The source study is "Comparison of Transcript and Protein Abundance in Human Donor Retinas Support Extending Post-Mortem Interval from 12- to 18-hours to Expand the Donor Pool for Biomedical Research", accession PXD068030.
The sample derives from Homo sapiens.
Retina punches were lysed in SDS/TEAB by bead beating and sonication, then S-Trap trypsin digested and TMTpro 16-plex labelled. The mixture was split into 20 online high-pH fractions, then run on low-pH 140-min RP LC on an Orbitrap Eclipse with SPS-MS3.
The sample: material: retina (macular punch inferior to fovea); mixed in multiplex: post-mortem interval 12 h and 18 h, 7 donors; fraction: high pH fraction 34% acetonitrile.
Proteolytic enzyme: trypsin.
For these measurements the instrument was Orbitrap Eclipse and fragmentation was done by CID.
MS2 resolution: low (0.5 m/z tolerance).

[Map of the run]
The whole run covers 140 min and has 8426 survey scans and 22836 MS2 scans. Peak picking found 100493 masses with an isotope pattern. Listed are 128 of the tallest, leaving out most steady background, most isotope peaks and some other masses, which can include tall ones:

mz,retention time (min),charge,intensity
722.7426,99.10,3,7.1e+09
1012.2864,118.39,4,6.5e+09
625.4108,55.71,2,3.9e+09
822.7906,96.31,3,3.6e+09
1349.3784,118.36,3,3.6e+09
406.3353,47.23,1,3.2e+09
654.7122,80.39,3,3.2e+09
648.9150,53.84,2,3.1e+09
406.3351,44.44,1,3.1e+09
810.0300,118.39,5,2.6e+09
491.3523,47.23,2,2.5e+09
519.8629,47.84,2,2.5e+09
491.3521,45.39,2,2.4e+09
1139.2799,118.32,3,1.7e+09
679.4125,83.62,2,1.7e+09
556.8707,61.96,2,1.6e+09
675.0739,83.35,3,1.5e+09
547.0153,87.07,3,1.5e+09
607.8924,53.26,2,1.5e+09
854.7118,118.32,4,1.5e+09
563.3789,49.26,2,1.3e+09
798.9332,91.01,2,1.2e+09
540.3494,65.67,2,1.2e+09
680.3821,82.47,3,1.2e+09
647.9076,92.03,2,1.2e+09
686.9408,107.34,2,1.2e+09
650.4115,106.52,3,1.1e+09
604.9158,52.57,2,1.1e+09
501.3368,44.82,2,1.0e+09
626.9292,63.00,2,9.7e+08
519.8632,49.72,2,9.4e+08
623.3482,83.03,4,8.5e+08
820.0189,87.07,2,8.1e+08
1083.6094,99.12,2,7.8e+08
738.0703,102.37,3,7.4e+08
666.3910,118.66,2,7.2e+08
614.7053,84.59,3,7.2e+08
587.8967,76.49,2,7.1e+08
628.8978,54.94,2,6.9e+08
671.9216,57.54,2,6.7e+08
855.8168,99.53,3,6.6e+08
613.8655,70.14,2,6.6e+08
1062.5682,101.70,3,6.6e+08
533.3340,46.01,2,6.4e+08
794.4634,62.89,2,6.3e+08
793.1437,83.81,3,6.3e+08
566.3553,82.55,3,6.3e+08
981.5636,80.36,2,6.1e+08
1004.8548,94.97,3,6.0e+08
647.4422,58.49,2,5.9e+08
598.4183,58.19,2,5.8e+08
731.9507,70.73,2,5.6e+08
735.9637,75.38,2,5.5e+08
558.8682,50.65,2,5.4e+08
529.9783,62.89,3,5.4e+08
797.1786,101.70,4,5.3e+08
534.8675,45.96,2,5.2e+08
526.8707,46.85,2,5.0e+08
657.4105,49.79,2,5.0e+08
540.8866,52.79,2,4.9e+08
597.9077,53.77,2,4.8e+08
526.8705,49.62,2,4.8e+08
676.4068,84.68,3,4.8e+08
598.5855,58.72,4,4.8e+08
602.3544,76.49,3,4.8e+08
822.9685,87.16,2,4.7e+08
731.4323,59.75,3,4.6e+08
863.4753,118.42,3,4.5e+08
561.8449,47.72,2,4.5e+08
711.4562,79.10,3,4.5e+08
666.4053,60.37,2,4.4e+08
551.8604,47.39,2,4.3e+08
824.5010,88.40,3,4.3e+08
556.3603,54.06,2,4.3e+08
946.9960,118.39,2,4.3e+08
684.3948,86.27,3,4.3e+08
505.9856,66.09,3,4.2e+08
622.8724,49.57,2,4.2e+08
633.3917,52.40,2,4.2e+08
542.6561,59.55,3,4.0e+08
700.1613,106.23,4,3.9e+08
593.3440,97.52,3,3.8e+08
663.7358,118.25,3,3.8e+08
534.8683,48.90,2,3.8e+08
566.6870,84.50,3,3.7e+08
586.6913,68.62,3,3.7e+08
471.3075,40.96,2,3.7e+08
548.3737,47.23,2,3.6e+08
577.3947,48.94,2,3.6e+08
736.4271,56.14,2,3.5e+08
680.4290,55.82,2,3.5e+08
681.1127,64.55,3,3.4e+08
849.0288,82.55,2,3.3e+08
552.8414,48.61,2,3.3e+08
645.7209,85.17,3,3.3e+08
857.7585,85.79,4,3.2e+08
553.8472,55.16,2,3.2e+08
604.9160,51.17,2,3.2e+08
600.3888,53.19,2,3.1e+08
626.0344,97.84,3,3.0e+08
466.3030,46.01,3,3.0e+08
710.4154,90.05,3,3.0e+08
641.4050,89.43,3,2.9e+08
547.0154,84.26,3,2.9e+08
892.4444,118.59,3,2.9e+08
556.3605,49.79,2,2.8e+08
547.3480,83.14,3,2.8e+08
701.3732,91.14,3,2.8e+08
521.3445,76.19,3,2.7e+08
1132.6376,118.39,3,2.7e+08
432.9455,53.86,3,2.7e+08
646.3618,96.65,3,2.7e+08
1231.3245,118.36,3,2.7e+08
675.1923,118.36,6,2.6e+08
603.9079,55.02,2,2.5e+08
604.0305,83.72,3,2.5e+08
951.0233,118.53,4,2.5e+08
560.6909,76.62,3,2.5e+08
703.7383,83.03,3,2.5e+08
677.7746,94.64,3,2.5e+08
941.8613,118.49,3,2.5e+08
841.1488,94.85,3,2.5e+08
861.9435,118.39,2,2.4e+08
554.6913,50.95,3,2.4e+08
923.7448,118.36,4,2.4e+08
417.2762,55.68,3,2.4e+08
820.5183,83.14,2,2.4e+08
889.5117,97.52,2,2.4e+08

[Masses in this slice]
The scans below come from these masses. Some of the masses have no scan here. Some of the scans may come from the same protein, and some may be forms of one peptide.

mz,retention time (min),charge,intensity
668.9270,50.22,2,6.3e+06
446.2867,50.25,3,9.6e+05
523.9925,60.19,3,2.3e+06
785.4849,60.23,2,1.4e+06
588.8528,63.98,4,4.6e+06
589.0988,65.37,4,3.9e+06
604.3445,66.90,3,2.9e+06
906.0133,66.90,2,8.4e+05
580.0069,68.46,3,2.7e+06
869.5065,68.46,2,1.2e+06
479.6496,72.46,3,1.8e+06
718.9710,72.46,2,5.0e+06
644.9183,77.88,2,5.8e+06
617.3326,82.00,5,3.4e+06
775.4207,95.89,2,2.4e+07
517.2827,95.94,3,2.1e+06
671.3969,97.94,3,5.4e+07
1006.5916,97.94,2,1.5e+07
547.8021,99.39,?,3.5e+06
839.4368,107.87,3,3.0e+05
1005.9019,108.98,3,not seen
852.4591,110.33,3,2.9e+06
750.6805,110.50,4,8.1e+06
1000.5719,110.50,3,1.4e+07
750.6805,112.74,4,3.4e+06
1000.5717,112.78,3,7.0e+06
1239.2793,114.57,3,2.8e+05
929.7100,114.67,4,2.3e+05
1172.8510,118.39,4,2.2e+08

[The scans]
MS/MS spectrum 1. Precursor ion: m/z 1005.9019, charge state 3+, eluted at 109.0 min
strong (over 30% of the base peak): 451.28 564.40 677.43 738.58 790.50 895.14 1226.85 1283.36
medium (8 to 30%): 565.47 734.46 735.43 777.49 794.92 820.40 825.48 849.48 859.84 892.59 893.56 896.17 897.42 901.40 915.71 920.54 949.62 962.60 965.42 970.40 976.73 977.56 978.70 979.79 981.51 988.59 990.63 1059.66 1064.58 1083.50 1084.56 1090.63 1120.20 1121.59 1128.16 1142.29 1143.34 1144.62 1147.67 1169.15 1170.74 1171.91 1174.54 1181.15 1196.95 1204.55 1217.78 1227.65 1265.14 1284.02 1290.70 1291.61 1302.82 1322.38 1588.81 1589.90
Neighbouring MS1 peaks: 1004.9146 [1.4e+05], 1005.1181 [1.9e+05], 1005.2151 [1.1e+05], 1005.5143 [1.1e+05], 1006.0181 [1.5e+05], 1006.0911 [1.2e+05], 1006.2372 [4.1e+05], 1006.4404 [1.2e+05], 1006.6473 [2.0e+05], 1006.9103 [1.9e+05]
Peak assignments:
451.28 → y1 +K[TMTpro]
564.40 → y2 +L
677.43 → y3 +I
734.46 → y4 +G
849.48 → y5 +N[Deamidated]
920.54 → y6 +A
977.56 → y7 +G
1064.58 → y8 +S
1227.65 → y9 +Y
892.59 → b5
1090.63 → b7 +PT
1290.70 → b9 +SI
738.58 → b11++ +NA
1588.81 → b12 +I
794.92 → b12++
895.14 → b14++ +EA
976.73 → b15++ +Y
1084.56 → b18++ +SGA
1226.85 → b21++ +N[Deamidated]GI
1283.36 → b22++ +L
1217.78 → b21-H2O++
565.47 → y2 iso1
735.43 → y4 iso1
893.56 → b5 iso1
978.70 → y7 iso1
1291.61 → b9 iso1
1589.90 → b12 iso1
Candidates, best first: {"[TMTpro]-IITM[Oxidation]LPTSINAIEAYSGAN[Deamidated]GILK[TMTpro]": "95%"}

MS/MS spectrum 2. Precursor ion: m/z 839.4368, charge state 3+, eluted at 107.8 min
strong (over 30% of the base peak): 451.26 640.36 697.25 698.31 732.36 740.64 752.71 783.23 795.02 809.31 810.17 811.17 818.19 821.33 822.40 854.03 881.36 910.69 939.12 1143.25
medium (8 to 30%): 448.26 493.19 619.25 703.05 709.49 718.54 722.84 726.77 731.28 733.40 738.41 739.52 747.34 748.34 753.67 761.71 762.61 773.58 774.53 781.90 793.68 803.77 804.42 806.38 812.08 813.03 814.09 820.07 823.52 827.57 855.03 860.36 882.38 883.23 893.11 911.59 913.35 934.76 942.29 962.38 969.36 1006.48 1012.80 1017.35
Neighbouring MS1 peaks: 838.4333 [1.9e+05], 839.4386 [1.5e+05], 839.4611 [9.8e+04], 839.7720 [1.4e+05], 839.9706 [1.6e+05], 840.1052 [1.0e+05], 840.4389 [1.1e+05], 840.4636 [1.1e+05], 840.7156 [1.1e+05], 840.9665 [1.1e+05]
Peak assignments:
493.19 → y4
640.36 → y5 +F
697.25 → y6 +G
881.36 → y8 +AL
893.11 → y16++
1006.48 → y18++ +NL
619.25 → b3 +[TMTpro]-SIN
732.36 → b4 +L
718.54 → b10++
761.71 → b11++ +S
818.19 → b12++ +I
854.03 → b13++ +A
910.69 → b14++ +L
939.12 → b15++ +G
1143.25 → b18++ +FNF
809.31 → b12-H2O++
698.31 → y6 iso1
733.40 → b4 iso1
882.38 → y8 iso1
Candidates, best first: {"[TMTpro]-SINLPMSC[Carbamidomethyl]LDSIALGFNFGR": "90%"}

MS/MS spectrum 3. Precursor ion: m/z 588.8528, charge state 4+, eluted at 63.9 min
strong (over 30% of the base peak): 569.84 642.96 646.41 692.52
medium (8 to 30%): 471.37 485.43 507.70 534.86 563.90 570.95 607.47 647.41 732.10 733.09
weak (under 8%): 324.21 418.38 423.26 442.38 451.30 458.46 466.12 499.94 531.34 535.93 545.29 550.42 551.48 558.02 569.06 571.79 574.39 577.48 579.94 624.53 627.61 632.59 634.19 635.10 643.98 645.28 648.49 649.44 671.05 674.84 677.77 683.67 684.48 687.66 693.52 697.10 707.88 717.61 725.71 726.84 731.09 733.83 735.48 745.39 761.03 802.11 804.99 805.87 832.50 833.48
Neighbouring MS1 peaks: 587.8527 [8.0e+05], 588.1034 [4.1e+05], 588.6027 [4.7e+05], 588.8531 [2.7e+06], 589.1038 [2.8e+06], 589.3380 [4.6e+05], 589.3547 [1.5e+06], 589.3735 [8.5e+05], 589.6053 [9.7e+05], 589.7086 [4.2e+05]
Peak assignments:
451.30 → y1 +K[TMTpro]
607.47 → y5++
642.96 → y6++ +A
692.52 → y7++ +V
507.70 → y8+++ +H
569.84 → y9+++ +W
418.38 → b1 +[TMTpro]-I
531.34 → b2 +L
646.41 → b3 +D
832.50 → b4 +W
485.43 → b5++ +H
534.86 → b6++ +V
647.41 → b3 iso1
833.48 → b4 iso1
Candidates, best first: {"[TMTpro]-ILDWHVANTDK[TMTpro]K[TMTpro]": "99%"}

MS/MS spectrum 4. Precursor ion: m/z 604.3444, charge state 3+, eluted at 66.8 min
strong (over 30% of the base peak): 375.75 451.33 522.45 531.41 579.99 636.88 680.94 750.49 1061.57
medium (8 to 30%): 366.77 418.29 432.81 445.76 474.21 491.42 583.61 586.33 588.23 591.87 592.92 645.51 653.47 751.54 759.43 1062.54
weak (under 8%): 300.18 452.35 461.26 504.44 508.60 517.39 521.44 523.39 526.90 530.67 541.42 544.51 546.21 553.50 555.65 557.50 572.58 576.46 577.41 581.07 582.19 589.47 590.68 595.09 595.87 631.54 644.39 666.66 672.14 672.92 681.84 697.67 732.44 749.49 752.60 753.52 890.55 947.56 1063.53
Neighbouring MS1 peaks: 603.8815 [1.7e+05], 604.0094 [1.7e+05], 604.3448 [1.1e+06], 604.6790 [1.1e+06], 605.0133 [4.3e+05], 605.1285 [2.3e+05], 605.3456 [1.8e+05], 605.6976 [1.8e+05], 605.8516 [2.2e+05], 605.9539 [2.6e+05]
Peak assignments:
451.33 → y1 +K[TMTpro]
522.45 → y2 +A
653.47 → y3 +M
750.49 → y4 +P
375.75 → y4++
432.81 → y5++ +N
461.26 → y6++ +G
526.90 → y7++ +M
583.61 → y8++ +N
418.29 → b1 +[TMTpro]-I
759.43 → b5
890.55 → b6 +M
445.76 → b6++
947.56 → b7 +G
474.21 → b7++
1061.57 → b8 +N
531.41 → b8++
579.99 → b9++ +P
680.94 → b11++ +MA
732.44 → y4-H2O
645.51 → b4 or b10++
452.35 → y1 iso1
523.39 → y2 iso1
751.54 → y4 iso1
1062.54 → b8 iso1
Candidates, best first: {"[TMTpro]-IGLGNMGNPMAK[TMTpro]": "99%"}

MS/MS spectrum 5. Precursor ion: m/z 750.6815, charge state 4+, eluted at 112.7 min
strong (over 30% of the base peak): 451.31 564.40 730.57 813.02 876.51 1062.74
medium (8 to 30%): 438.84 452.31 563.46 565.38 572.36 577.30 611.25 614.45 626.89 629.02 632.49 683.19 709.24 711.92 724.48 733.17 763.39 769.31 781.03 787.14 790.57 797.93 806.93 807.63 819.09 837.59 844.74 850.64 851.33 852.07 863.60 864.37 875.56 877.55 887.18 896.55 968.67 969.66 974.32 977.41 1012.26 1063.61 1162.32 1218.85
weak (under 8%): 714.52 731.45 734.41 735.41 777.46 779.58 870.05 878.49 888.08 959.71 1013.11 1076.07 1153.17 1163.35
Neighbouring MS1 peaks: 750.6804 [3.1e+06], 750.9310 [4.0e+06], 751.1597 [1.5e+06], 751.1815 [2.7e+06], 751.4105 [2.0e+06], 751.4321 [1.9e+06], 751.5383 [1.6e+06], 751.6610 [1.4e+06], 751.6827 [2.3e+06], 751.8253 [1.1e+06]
Compared with scan 1, the neutral mass is about 15.99 Da lighter. Shared peaks include scan 1's y1, y2 and y7. Moved by the same mass, divided by the ion's charge: that scan's b5 to 876.51, b11++ to 730.57, b12++ to 787.14, b14++ to 887.18, b15++ to 968.67.
Peak assignments:
451.31 → y1 +K[TMTpro]
564.40 → y2 +L
977.41 → y7
714.52 → y11++
863.60 → y14++ +NAI
1062.74 → y18++
632.49 → b3 +[TMTpro]-IIT
763.39 → b4 +M
876.51 → b5 +L
730.57 → b11++
787.14 → b12++ +I
887.18 → b14++ +EA
968.67 → b15++ +Y
1012.26 → b16++ +S
1076.07 → b18++ +GA
1162.32 → b20++ +N[Deamidated]G
1218.85 → b21++ +I
1153.17 → b20-H2O++
614.45 → b3-H2O or y9++
452.31 → y1 iso1
565.38 → y2 iso1
877.55 → b5 iso1
Candidates, best first: {"[TMTpro]-IITMLPTSINAIEAYSGAN[Deamidated]GILK[TMTpro]": "90%"}

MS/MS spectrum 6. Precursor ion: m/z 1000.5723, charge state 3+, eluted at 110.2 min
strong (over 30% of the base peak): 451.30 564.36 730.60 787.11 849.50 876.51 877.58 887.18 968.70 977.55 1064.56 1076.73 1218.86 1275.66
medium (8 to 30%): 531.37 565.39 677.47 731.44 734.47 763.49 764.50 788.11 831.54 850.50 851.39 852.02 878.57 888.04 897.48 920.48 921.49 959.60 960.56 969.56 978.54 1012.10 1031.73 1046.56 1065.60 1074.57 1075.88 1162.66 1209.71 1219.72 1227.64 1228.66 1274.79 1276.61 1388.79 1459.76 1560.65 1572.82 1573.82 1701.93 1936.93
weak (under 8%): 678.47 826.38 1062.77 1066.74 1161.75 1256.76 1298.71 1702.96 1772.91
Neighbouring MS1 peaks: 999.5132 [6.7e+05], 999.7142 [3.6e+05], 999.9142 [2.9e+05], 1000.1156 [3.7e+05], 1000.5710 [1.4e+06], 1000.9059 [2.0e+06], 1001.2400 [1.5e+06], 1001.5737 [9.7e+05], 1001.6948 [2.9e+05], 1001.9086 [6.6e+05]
The same neutral mass as scan 5, in a different charge state, but 3 min earlier. Recurring here: that scan's b15++, b16++, b18++, b21++, y1, y2, y7 and y18++.
Peak assignments:
451.30 → y1 +K[TMTpro]
564.36 → y2 +L
677.47 → y3 +I
734.47 → y4 +G
849.50 → y5 +N[Deamidated]
977.55 → y7 +GA
1064.56 → y8 +S
1227.64 → y9 +Y
1298.71 → y10 +A
1062.77 → y18++
531.37 → b2 +[TMTpro]-II
763.49 → b4 +TM
876.51 → b5 +L
1074.57 → b7 +PT
1161.75 → b8 +S
1274.79 → b9 +I
1388.79 → b10 +N
1459.76 → b11 +A
730.60 → b11++
1572.82 → b12 +I
787.11 → b12++
1701.93 → b13 +E
1772.91 → b14 +A
887.18 → b14++
968.70 → b15++ +Y
1012.10 → b16++ +S
1075.88 → b18++ +GA
1218.86 → b21++ +N[Deamidated]GI
1275.66 → b22++ +L
831.54 → y5-H2O
1046.56 → y8-H2O
1256.76 → b9-H2O
1031.73 → b17-H2O++
920.48 → y6 or y15++
959.60 → b15-H2O++ or y7-H2O
1209.71 → b21-H2O++ or y9-H2O
565.39 → y2 iso1
678.47 → y3 iso1
764.50 → b4 iso1
850.50 → y5 iso1
877.58 → b5 iso1
978.54 → y7 iso1
1065.60 → y8 iso1
1228.66 → y9 iso1
1573.82 → b12 iso1
1702.96 → b13 iso1
Candidates, best first: {"[TMTpro]-IITMLPTSINAIEAYSGAN[Deamidated]GILK[TMTpro]": "98%"}

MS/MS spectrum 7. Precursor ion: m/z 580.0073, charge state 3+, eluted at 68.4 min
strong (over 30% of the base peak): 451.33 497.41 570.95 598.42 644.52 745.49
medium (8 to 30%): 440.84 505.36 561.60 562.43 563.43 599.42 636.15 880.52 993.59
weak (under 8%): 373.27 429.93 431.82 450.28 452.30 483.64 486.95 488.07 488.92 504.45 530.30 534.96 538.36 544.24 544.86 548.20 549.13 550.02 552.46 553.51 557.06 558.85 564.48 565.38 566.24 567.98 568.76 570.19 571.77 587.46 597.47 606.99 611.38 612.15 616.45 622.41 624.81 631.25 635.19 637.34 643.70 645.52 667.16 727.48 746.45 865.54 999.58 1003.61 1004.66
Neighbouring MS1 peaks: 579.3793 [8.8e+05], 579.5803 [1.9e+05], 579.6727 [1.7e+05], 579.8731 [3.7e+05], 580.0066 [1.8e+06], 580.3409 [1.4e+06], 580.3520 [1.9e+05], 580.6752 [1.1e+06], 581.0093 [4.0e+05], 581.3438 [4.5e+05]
Peak assignments:
451.33 → y1 +K[TMTpro]
598.42 → y2 +F
745.49 → y3 +F
530.30 → y6++ +SNL
505.36 → b2 +[TMTpro]-TV
880.52 → b6
440.84 → b6++
993.59 → b7 +L
497.41 → b7++
570.95 → b8++ +F
644.52 → b9++ +F
727.48 → y3-H2O
452.30 → y1 iso1
599.42 → y2 iso1
746.45 → y3 iso1
Candidates, best first: {"[TMTpro]-TVSSSNLFFK[TMTpro]": "99%"}

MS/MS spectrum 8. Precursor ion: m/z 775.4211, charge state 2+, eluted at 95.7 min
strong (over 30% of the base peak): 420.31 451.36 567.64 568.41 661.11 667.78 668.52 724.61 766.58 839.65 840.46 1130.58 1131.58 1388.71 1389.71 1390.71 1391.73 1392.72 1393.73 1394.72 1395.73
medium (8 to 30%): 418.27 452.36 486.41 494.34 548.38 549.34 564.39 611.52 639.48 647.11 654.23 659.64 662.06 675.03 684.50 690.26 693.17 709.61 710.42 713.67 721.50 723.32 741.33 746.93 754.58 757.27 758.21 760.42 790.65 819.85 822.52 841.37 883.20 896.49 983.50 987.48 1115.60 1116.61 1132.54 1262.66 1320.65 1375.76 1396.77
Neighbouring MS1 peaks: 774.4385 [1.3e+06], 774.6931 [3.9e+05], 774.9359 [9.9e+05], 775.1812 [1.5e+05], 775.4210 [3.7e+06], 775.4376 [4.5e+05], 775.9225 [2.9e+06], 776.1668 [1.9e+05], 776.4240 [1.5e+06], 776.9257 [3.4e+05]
Peak assignments:
710.42 → y5
896.49 → y7 +SV
983.50 → y8 +S
1130.58 → y9 +F
420.31 → b1 +[TMTpro]-D
654.23 → b3 +FS
741.33 → b4 +S
987.48 → b6 +VF
1115.60 → b7 +Q
1262.66 → b8 +F
1375.76 → b9 +L
418.27 → y3-NH3
549.34 → b2-H2O
723.32 → b4-H2O
822.52 → b5-H2O
766.58 → precursor-H2O++
1116.61 → b7 iso1
1131.58 → y9 iso1
Candidates, best first: {"[TMTpro]-DFSSVFQFLR": "99%"}

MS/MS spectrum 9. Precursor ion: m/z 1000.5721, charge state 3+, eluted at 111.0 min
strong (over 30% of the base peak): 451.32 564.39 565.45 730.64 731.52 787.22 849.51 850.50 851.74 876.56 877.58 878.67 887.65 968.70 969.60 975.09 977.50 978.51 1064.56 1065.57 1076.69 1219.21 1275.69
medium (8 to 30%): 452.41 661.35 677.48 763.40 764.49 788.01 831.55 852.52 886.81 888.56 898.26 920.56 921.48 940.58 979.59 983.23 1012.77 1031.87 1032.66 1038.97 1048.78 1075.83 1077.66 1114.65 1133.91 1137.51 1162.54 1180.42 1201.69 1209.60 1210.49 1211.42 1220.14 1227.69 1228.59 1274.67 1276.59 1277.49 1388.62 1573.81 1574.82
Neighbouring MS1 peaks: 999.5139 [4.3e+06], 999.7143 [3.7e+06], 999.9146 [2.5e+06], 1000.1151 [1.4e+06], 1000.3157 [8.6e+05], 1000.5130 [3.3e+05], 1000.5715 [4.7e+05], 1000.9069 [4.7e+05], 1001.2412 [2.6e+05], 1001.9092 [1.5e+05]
Same precursor as scan 6. Shared peaks include that scan's b22++, y1, y2, y3, y5, y7, y8 and y9.
Peak assignments:
451.32 → y1 +K[TMTpro]
564.39 → y2 +L
677.48 → y3 +I
849.51 → y5 +N[Deamidated]G
920.56 → y6 +A
977.50 → y7 +G
1064.56 → y8 +S
1227.69 → y9 +Y
763.40 → b4
876.56 → b5 +L
1274.67 → b9
730.64 → b11++ +NA
787.22 → b12++ +I
968.70 → b15++ +EAY
1133.91 → b19++
1162.54 → b20++ +G
1275.69 → b22++ +IL
831.55 → y5-H2O
1209.60 → b21-H2O++ or y9-H2O
452.41 → y1 iso1
565.45 → y2 iso1
850.50 → y5 iso1
877.58 → b5 iso1
921.48 → y6 iso1
978.51 → y7 iso1
1065.57 → y8 iso1
1228.59 → y9 iso1
Candidates, best first: {"[TMTpro]-IITMLPTSINAIEAYSGAN[Deamidated]GILK[TMTpro]": "95%"}

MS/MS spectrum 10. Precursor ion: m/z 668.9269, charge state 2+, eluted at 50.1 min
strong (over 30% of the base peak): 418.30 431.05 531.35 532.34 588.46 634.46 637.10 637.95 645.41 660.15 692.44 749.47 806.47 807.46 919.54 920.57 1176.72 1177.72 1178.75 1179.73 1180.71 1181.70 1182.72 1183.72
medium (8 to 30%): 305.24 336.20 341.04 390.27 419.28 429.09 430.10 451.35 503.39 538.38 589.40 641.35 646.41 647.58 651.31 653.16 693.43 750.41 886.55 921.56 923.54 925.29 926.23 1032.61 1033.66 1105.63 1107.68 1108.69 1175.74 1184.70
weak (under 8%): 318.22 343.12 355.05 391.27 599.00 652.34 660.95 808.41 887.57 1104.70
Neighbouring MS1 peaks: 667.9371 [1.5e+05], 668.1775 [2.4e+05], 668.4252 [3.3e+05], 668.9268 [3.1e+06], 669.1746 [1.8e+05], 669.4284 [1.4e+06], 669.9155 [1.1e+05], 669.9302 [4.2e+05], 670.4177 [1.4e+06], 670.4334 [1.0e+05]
Peak assignments:
451.35 → y1 +K[TMTpro]
538.38 → y2 +S
692.44 → y4 +PG
749.47 → y5 +G
806.47 → y6 +G
919.54 → y7 +L
418.30 → b1 +[TMTpro]-L
531.35 → b2 +L
588.46 → b3 +G
645.41 → b4 +G
886.55 → b7 +PGS
390.27 → a1
503.39 → a2
660.15 → precursor-H2O++
419.28 → b1 iso1
532.34 → b2 iso1
589.40 → b3 iso1
646.41 → b4 iso1
693.43 → y4 iso1
750.41 → y5 iso1
807.46 → y6 iso1
887.57 → b7 iso1
920.57 → y7 iso1
Candidates, best first: {"[TMTpro]-LLGGPGSK[TMTpro]": "99%"}

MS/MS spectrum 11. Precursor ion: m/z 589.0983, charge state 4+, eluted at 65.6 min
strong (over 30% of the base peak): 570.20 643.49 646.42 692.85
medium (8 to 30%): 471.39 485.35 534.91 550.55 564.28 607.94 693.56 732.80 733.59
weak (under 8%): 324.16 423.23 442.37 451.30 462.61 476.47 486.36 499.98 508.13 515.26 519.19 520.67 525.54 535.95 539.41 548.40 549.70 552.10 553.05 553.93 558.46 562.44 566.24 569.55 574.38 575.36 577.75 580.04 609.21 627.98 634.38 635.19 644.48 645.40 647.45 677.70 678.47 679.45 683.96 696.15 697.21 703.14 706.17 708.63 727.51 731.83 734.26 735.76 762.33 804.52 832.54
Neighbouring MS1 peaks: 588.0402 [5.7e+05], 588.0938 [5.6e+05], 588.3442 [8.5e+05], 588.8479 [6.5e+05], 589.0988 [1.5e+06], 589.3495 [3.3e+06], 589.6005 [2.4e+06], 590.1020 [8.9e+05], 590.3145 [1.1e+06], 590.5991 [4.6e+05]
Compared with scan 3, the neutral mass is about 0.98 Da heavier. The peaks in common include that scan's b3, b4, b5++, b6++, y1, y5++ and y7++.
Peak assignments:
451.30 → y1 +K[TMTpro]
550.55 → y4++ +TDK[TMTpro]
607.94 → y5++ +N[Deamidated]
643.49 → y6++ +A
692.85 → y7++ +V
646.42 → b3 +[TMTpro]-ILD
832.54 → b4 +W
485.35 → b5++ +H
534.91 → b6++ +V
627.98 → b8++ +AN[Deamidated]
678.47 → b9++ +T
570.20 → b7++ or y9+++
647.45 → b3 iso1
Candidates, best first: {"[TMTpro]-ILDWHVAN[Deamidated]TDK[TMTpro]K[TMTpro]": "98%"}

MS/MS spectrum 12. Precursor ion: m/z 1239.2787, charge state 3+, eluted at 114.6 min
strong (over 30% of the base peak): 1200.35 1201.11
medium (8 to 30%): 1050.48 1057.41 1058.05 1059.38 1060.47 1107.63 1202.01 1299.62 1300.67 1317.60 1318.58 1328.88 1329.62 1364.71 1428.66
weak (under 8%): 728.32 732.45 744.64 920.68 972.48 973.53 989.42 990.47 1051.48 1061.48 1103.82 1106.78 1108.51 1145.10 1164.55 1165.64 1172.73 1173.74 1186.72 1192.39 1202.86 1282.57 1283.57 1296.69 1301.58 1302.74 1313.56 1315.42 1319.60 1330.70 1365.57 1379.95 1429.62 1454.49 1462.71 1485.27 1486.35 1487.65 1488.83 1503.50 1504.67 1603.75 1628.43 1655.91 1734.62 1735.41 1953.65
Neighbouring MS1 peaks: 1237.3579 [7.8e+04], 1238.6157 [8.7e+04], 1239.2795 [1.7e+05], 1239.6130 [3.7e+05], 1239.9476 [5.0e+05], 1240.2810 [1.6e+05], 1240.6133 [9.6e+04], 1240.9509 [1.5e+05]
Peak assignments:
728.32 → y4
1059.38 → y7 +SPF
1462.71 → y11
1057.41 → y16++
1200.35 → y18++ +WV
1428.66 → y23++
989.42 → b9
1060.47 → b10 +A
1317.60 → b13 +GTV
1503.50 → b14 +W
1329.62 → b24++
1299.62 → b13-H2O
1061.48 → b10 iso1
1318.58 → b13 iso1
1504.67 → b14 iso1
Candidates, best first: {"ANYLSQALQAGTVWVNC[Carbamidomethyl]YDVFGAQSPFGGYK[TMTpro]": "90%"}

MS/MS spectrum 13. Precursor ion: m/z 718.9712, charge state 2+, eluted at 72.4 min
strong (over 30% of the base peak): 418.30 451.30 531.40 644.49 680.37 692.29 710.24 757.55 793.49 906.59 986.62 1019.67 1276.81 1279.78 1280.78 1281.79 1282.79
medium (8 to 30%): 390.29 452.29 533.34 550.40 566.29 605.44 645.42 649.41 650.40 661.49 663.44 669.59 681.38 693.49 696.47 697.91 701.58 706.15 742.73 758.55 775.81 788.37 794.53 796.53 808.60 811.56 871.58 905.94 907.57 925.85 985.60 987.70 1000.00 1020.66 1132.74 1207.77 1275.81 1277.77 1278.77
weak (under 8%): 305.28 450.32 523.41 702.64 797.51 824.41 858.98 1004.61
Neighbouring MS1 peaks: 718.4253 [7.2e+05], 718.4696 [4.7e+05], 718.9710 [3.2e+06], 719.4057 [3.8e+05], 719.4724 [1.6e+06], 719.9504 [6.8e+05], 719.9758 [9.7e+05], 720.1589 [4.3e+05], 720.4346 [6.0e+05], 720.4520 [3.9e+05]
Peak assignments:
451.30 → y1 +K[TMTpro]
566.29 → y2 +D
680.37 → y3 +N
793.49 → y4 +L
906.59 → y5 +L
1019.67 → y6 +L
418.30 → b1 +[TMTpro]-L
531.40 → b2 +L
644.49 → b3 +L
757.55 → b4 +L
871.58 → b5 +N
986.62 → b6 +D
663.44 → y3-NH3
390.29 → a1
710.24 → precursor-H2O++
452.29 → y1 iso1
645.42 → b3 iso1
681.38 → y3 iso1
758.55 → b4 iso1
794.53 → y4 iso1
907.57 → y5 iso1
987.70 → b6 iso1
1020.66 → y6 iso1
Candidates, best first: {"[TMTpro]-LLLLNDK[TMTpro]": "99%"}

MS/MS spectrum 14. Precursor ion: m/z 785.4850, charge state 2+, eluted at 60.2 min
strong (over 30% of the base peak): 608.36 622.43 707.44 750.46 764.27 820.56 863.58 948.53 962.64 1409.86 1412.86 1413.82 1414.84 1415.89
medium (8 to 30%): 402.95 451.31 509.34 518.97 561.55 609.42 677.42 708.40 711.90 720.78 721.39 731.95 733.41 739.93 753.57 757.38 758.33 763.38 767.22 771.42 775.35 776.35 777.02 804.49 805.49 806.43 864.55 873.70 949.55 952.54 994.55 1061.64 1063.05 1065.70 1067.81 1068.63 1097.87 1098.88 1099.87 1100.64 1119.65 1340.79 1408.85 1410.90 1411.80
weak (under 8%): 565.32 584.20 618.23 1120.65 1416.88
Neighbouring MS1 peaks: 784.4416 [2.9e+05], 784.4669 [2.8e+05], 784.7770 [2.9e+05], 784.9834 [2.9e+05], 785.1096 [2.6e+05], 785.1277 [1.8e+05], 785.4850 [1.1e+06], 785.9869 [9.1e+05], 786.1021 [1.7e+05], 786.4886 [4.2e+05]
Peak assignments:
451.31 → y1 +K[TMTpro]
565.32 → y2 +N
622.43 → y3 +G
750.46 → y4 +Q
863.58 → y5 +L
962.64 → y6 +V
1061.64 → y7 +V
509.34 → b2 +[TMTpro]-GF
608.36 → b3 +V
707.44 → b4 +V
820.56 → b5 +L
948.53 → b6 +Q
1119.65 → b8 +GN
733.41 → y4-NH3
609.42 → b3 iso1
708.40 → b4 iso1
864.55 → y5 iso1
949.55 → b6 iso1
1120.65 → b8 iso1
Candidates, best first: {"[TMTpro]-GFVVLQGNK[TMTpro]": "99%"}

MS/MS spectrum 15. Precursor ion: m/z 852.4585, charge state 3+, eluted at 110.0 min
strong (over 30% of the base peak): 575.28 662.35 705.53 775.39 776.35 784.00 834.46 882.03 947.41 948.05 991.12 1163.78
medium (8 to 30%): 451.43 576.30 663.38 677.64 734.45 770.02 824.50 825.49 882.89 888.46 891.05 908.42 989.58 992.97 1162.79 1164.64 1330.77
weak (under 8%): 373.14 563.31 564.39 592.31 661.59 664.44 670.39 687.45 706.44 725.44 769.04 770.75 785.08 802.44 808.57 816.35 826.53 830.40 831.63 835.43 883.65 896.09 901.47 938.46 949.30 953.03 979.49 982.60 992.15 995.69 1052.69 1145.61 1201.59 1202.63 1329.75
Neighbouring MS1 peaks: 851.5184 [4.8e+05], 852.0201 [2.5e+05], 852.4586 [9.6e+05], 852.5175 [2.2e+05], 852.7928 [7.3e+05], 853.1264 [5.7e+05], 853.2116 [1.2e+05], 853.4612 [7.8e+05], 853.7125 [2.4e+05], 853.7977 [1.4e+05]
Peak assignments:
575.28 → y5
662.35 → y6 +S
775.39 → y7 +I
888.46 → y8 +L
989.58 → y9 +T
1145.61 → y11 +GV
824.50 → y16++
908.42 → b6
979.49 → b7 +A
705.53 → b11++
734.45 → b12++ +G
784.00 → b13++ +V
834.46 → b14++ +T
891.05 → b15++ +L
947.41 → b16++ +I
991.12 → b17++ +S
1162.79 → b20++ +PFV
592.31 → b3-H2O
725.44 → b12-H2O++
882.03 → b15-H2O++
938.46 → b16-H2O++
576.30 → y5 iso1
663.38 → y6 iso1
Candidates, best first: {"[TMTpro]-SFAQAVAC[Carbamidomethyl]AEAGVTLISPFVGR": "90%"}

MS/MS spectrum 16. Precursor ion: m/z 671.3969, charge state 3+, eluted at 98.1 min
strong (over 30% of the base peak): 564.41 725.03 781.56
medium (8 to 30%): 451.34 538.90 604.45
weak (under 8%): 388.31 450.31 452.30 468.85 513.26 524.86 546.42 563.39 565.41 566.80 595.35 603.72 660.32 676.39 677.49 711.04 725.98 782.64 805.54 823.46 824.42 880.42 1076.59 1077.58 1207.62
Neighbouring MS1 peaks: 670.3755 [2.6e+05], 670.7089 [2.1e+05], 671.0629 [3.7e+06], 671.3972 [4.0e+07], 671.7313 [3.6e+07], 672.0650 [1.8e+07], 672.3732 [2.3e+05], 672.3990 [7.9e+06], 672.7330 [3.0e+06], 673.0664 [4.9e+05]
Peak assignments:
451.34 → y1 +K[TMTpro]
564.41 → y2 +L
677.49 → y3 +I
805.54 → y4 +Q
563.39 → b2 +[TMTpro]-EE
676.39 → b3 +I
823.46 → b4 +F
880.42 → b5 +G
1076.59 → b7 +PV
538.90 → b7++
1207.62 → b8 +M
604.45 → b8++
725.03 → b10++ +QI
781.56 → b11++ +L
452.30 → y1 iso1
565.41 → y2 iso1
824.42 → b4 iso1
1077.58 → b7 iso1
Candidates, best first: {"[TMTpro]-EEIFGPVMQILK[TMTpro]": "99%"}

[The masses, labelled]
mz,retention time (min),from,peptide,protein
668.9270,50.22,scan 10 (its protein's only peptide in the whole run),[TMTpro]-LLGGPGSK[TMTpro],HSD17B8 (rests on one peptide)
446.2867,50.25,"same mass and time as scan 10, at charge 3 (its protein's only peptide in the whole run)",[TMTpro]-LLGGPGSK[TMTpro],HSD17B8 (rests on one peptide)
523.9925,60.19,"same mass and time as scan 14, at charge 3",[TMTpro]-GFVVLQGNK[TMTpro],FRMD5
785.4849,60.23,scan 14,[TMTpro]-GFVVLQGNK[TMTpro],FRMD5
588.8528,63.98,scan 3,[TMTpro]-ILDWHVANTDK[TMTpro]K[TMTpro],TALDO1
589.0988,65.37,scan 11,[TMTpro]-ILDWHVAN[Deamidated]TDK[TMTpro]K[TMTpro],TALDO1
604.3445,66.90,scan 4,[TMTpro]-IGLGNMGNPMAK[TMTpro],HIBADH
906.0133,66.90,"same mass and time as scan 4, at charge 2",[TMTpro]-IGLGNMGNPMAK[TMTpro],HIBADH
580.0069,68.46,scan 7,[TMTpro]-TVSSSNLFFK[TMTpro],FRMD5
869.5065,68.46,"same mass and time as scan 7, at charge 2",[TMTpro]-TVSSSNLFFK[TMTpro],FRMD5
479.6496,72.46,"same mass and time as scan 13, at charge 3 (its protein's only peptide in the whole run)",[TMTpro]-LLLLNDK[TMTpro],CPNE2 (or a close relative) (rests on one peptide)
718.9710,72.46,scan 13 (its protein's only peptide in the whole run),[TMTpro]-LLLLNDK[TMTpro],CPNE2 (or a close relative) (rests on one peptide)
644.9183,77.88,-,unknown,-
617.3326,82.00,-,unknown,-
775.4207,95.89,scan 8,[TMTpro]-DFSSVFQFLR,HIBADH
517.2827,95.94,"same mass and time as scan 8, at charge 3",[TMTpro]-DFSSVFQFLR,HIBADH
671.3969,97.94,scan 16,[TMTpro]-EEIFGPVMQILK[TMTpro],ALDH2
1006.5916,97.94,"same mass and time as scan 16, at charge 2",[TMTpro]-EEIFGPVMQILK[TMTpro],ALDH2
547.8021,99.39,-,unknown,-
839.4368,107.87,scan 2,[TMTpro]-SINLPMSC[Carbamidomethyl]LDSIALGFNFGR,MAP2
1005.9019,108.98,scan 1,[TMTpro]-IITM[Oxidation]LPTSINAIEAYSGAN[Deamidated]GILK[TMTpro],HIBADH
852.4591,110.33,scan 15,[TMTpro]-SFAQAVAC[Carbamidomethyl]AEAGVTLISPFVGR,TALDO1
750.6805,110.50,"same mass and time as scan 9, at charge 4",[TMTpro]-IITMLPTSINAIEAYSGAN[Deamidated]GILK[TMTpro],HIBADH
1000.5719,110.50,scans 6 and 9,[TMTpro]-IITMLPTSINAIEAYSGAN[Deamidated]GILK[TMTpro],HIBADH
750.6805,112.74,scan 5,[TMTpro]-IITMLPTSINAIEAYSGAN[Deamidated]GILK[TMTpro],HIBADH
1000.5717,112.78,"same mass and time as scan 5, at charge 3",[TMTpro]-IITMLPTSINAIEAYSGAN[Deamidated]GILK[TMTpro],HIBADH
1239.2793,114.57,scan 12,ANYLSQALQAGTVWVNC[Carbamidomethyl]YDVFGAQSPFGGYK[TMTpro],ALDH2
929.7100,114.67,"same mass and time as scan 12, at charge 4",ANYLSQALQAGTVWVNC[Carbamidomethyl]YDVFGAQSPFGGYK[TMTpro],ALDH2
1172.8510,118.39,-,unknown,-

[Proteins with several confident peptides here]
- Scans 1, 4, 5, 6, 8 and 9: 3 peptides of 3-hydroxyisobutyrate dehydrogenase, mitochondrial (HIBADH, P31937). These scans cover residues 45-56, 99-121 and 322-331 of its 336 residues.
- Scans 3, 11 and 15: 2 peptides of Transaldolase (TALDO1, P37837). These scans cover residues 171-204 of its 337 residues.
- Scans 7 and 14: 2 peptides of FERM domain-containing protein 5 (FRMD5, Q7Z6J6). These scans cover residues 228-236 and 304-313 of its 570 residues.
- Scans 12 and 16: 2 peptides of Aldehyde dehydrogenase, mitochondrial (ALDH2, P05091). These scans cover residues 415-426 and 456-486 of its 517 residues.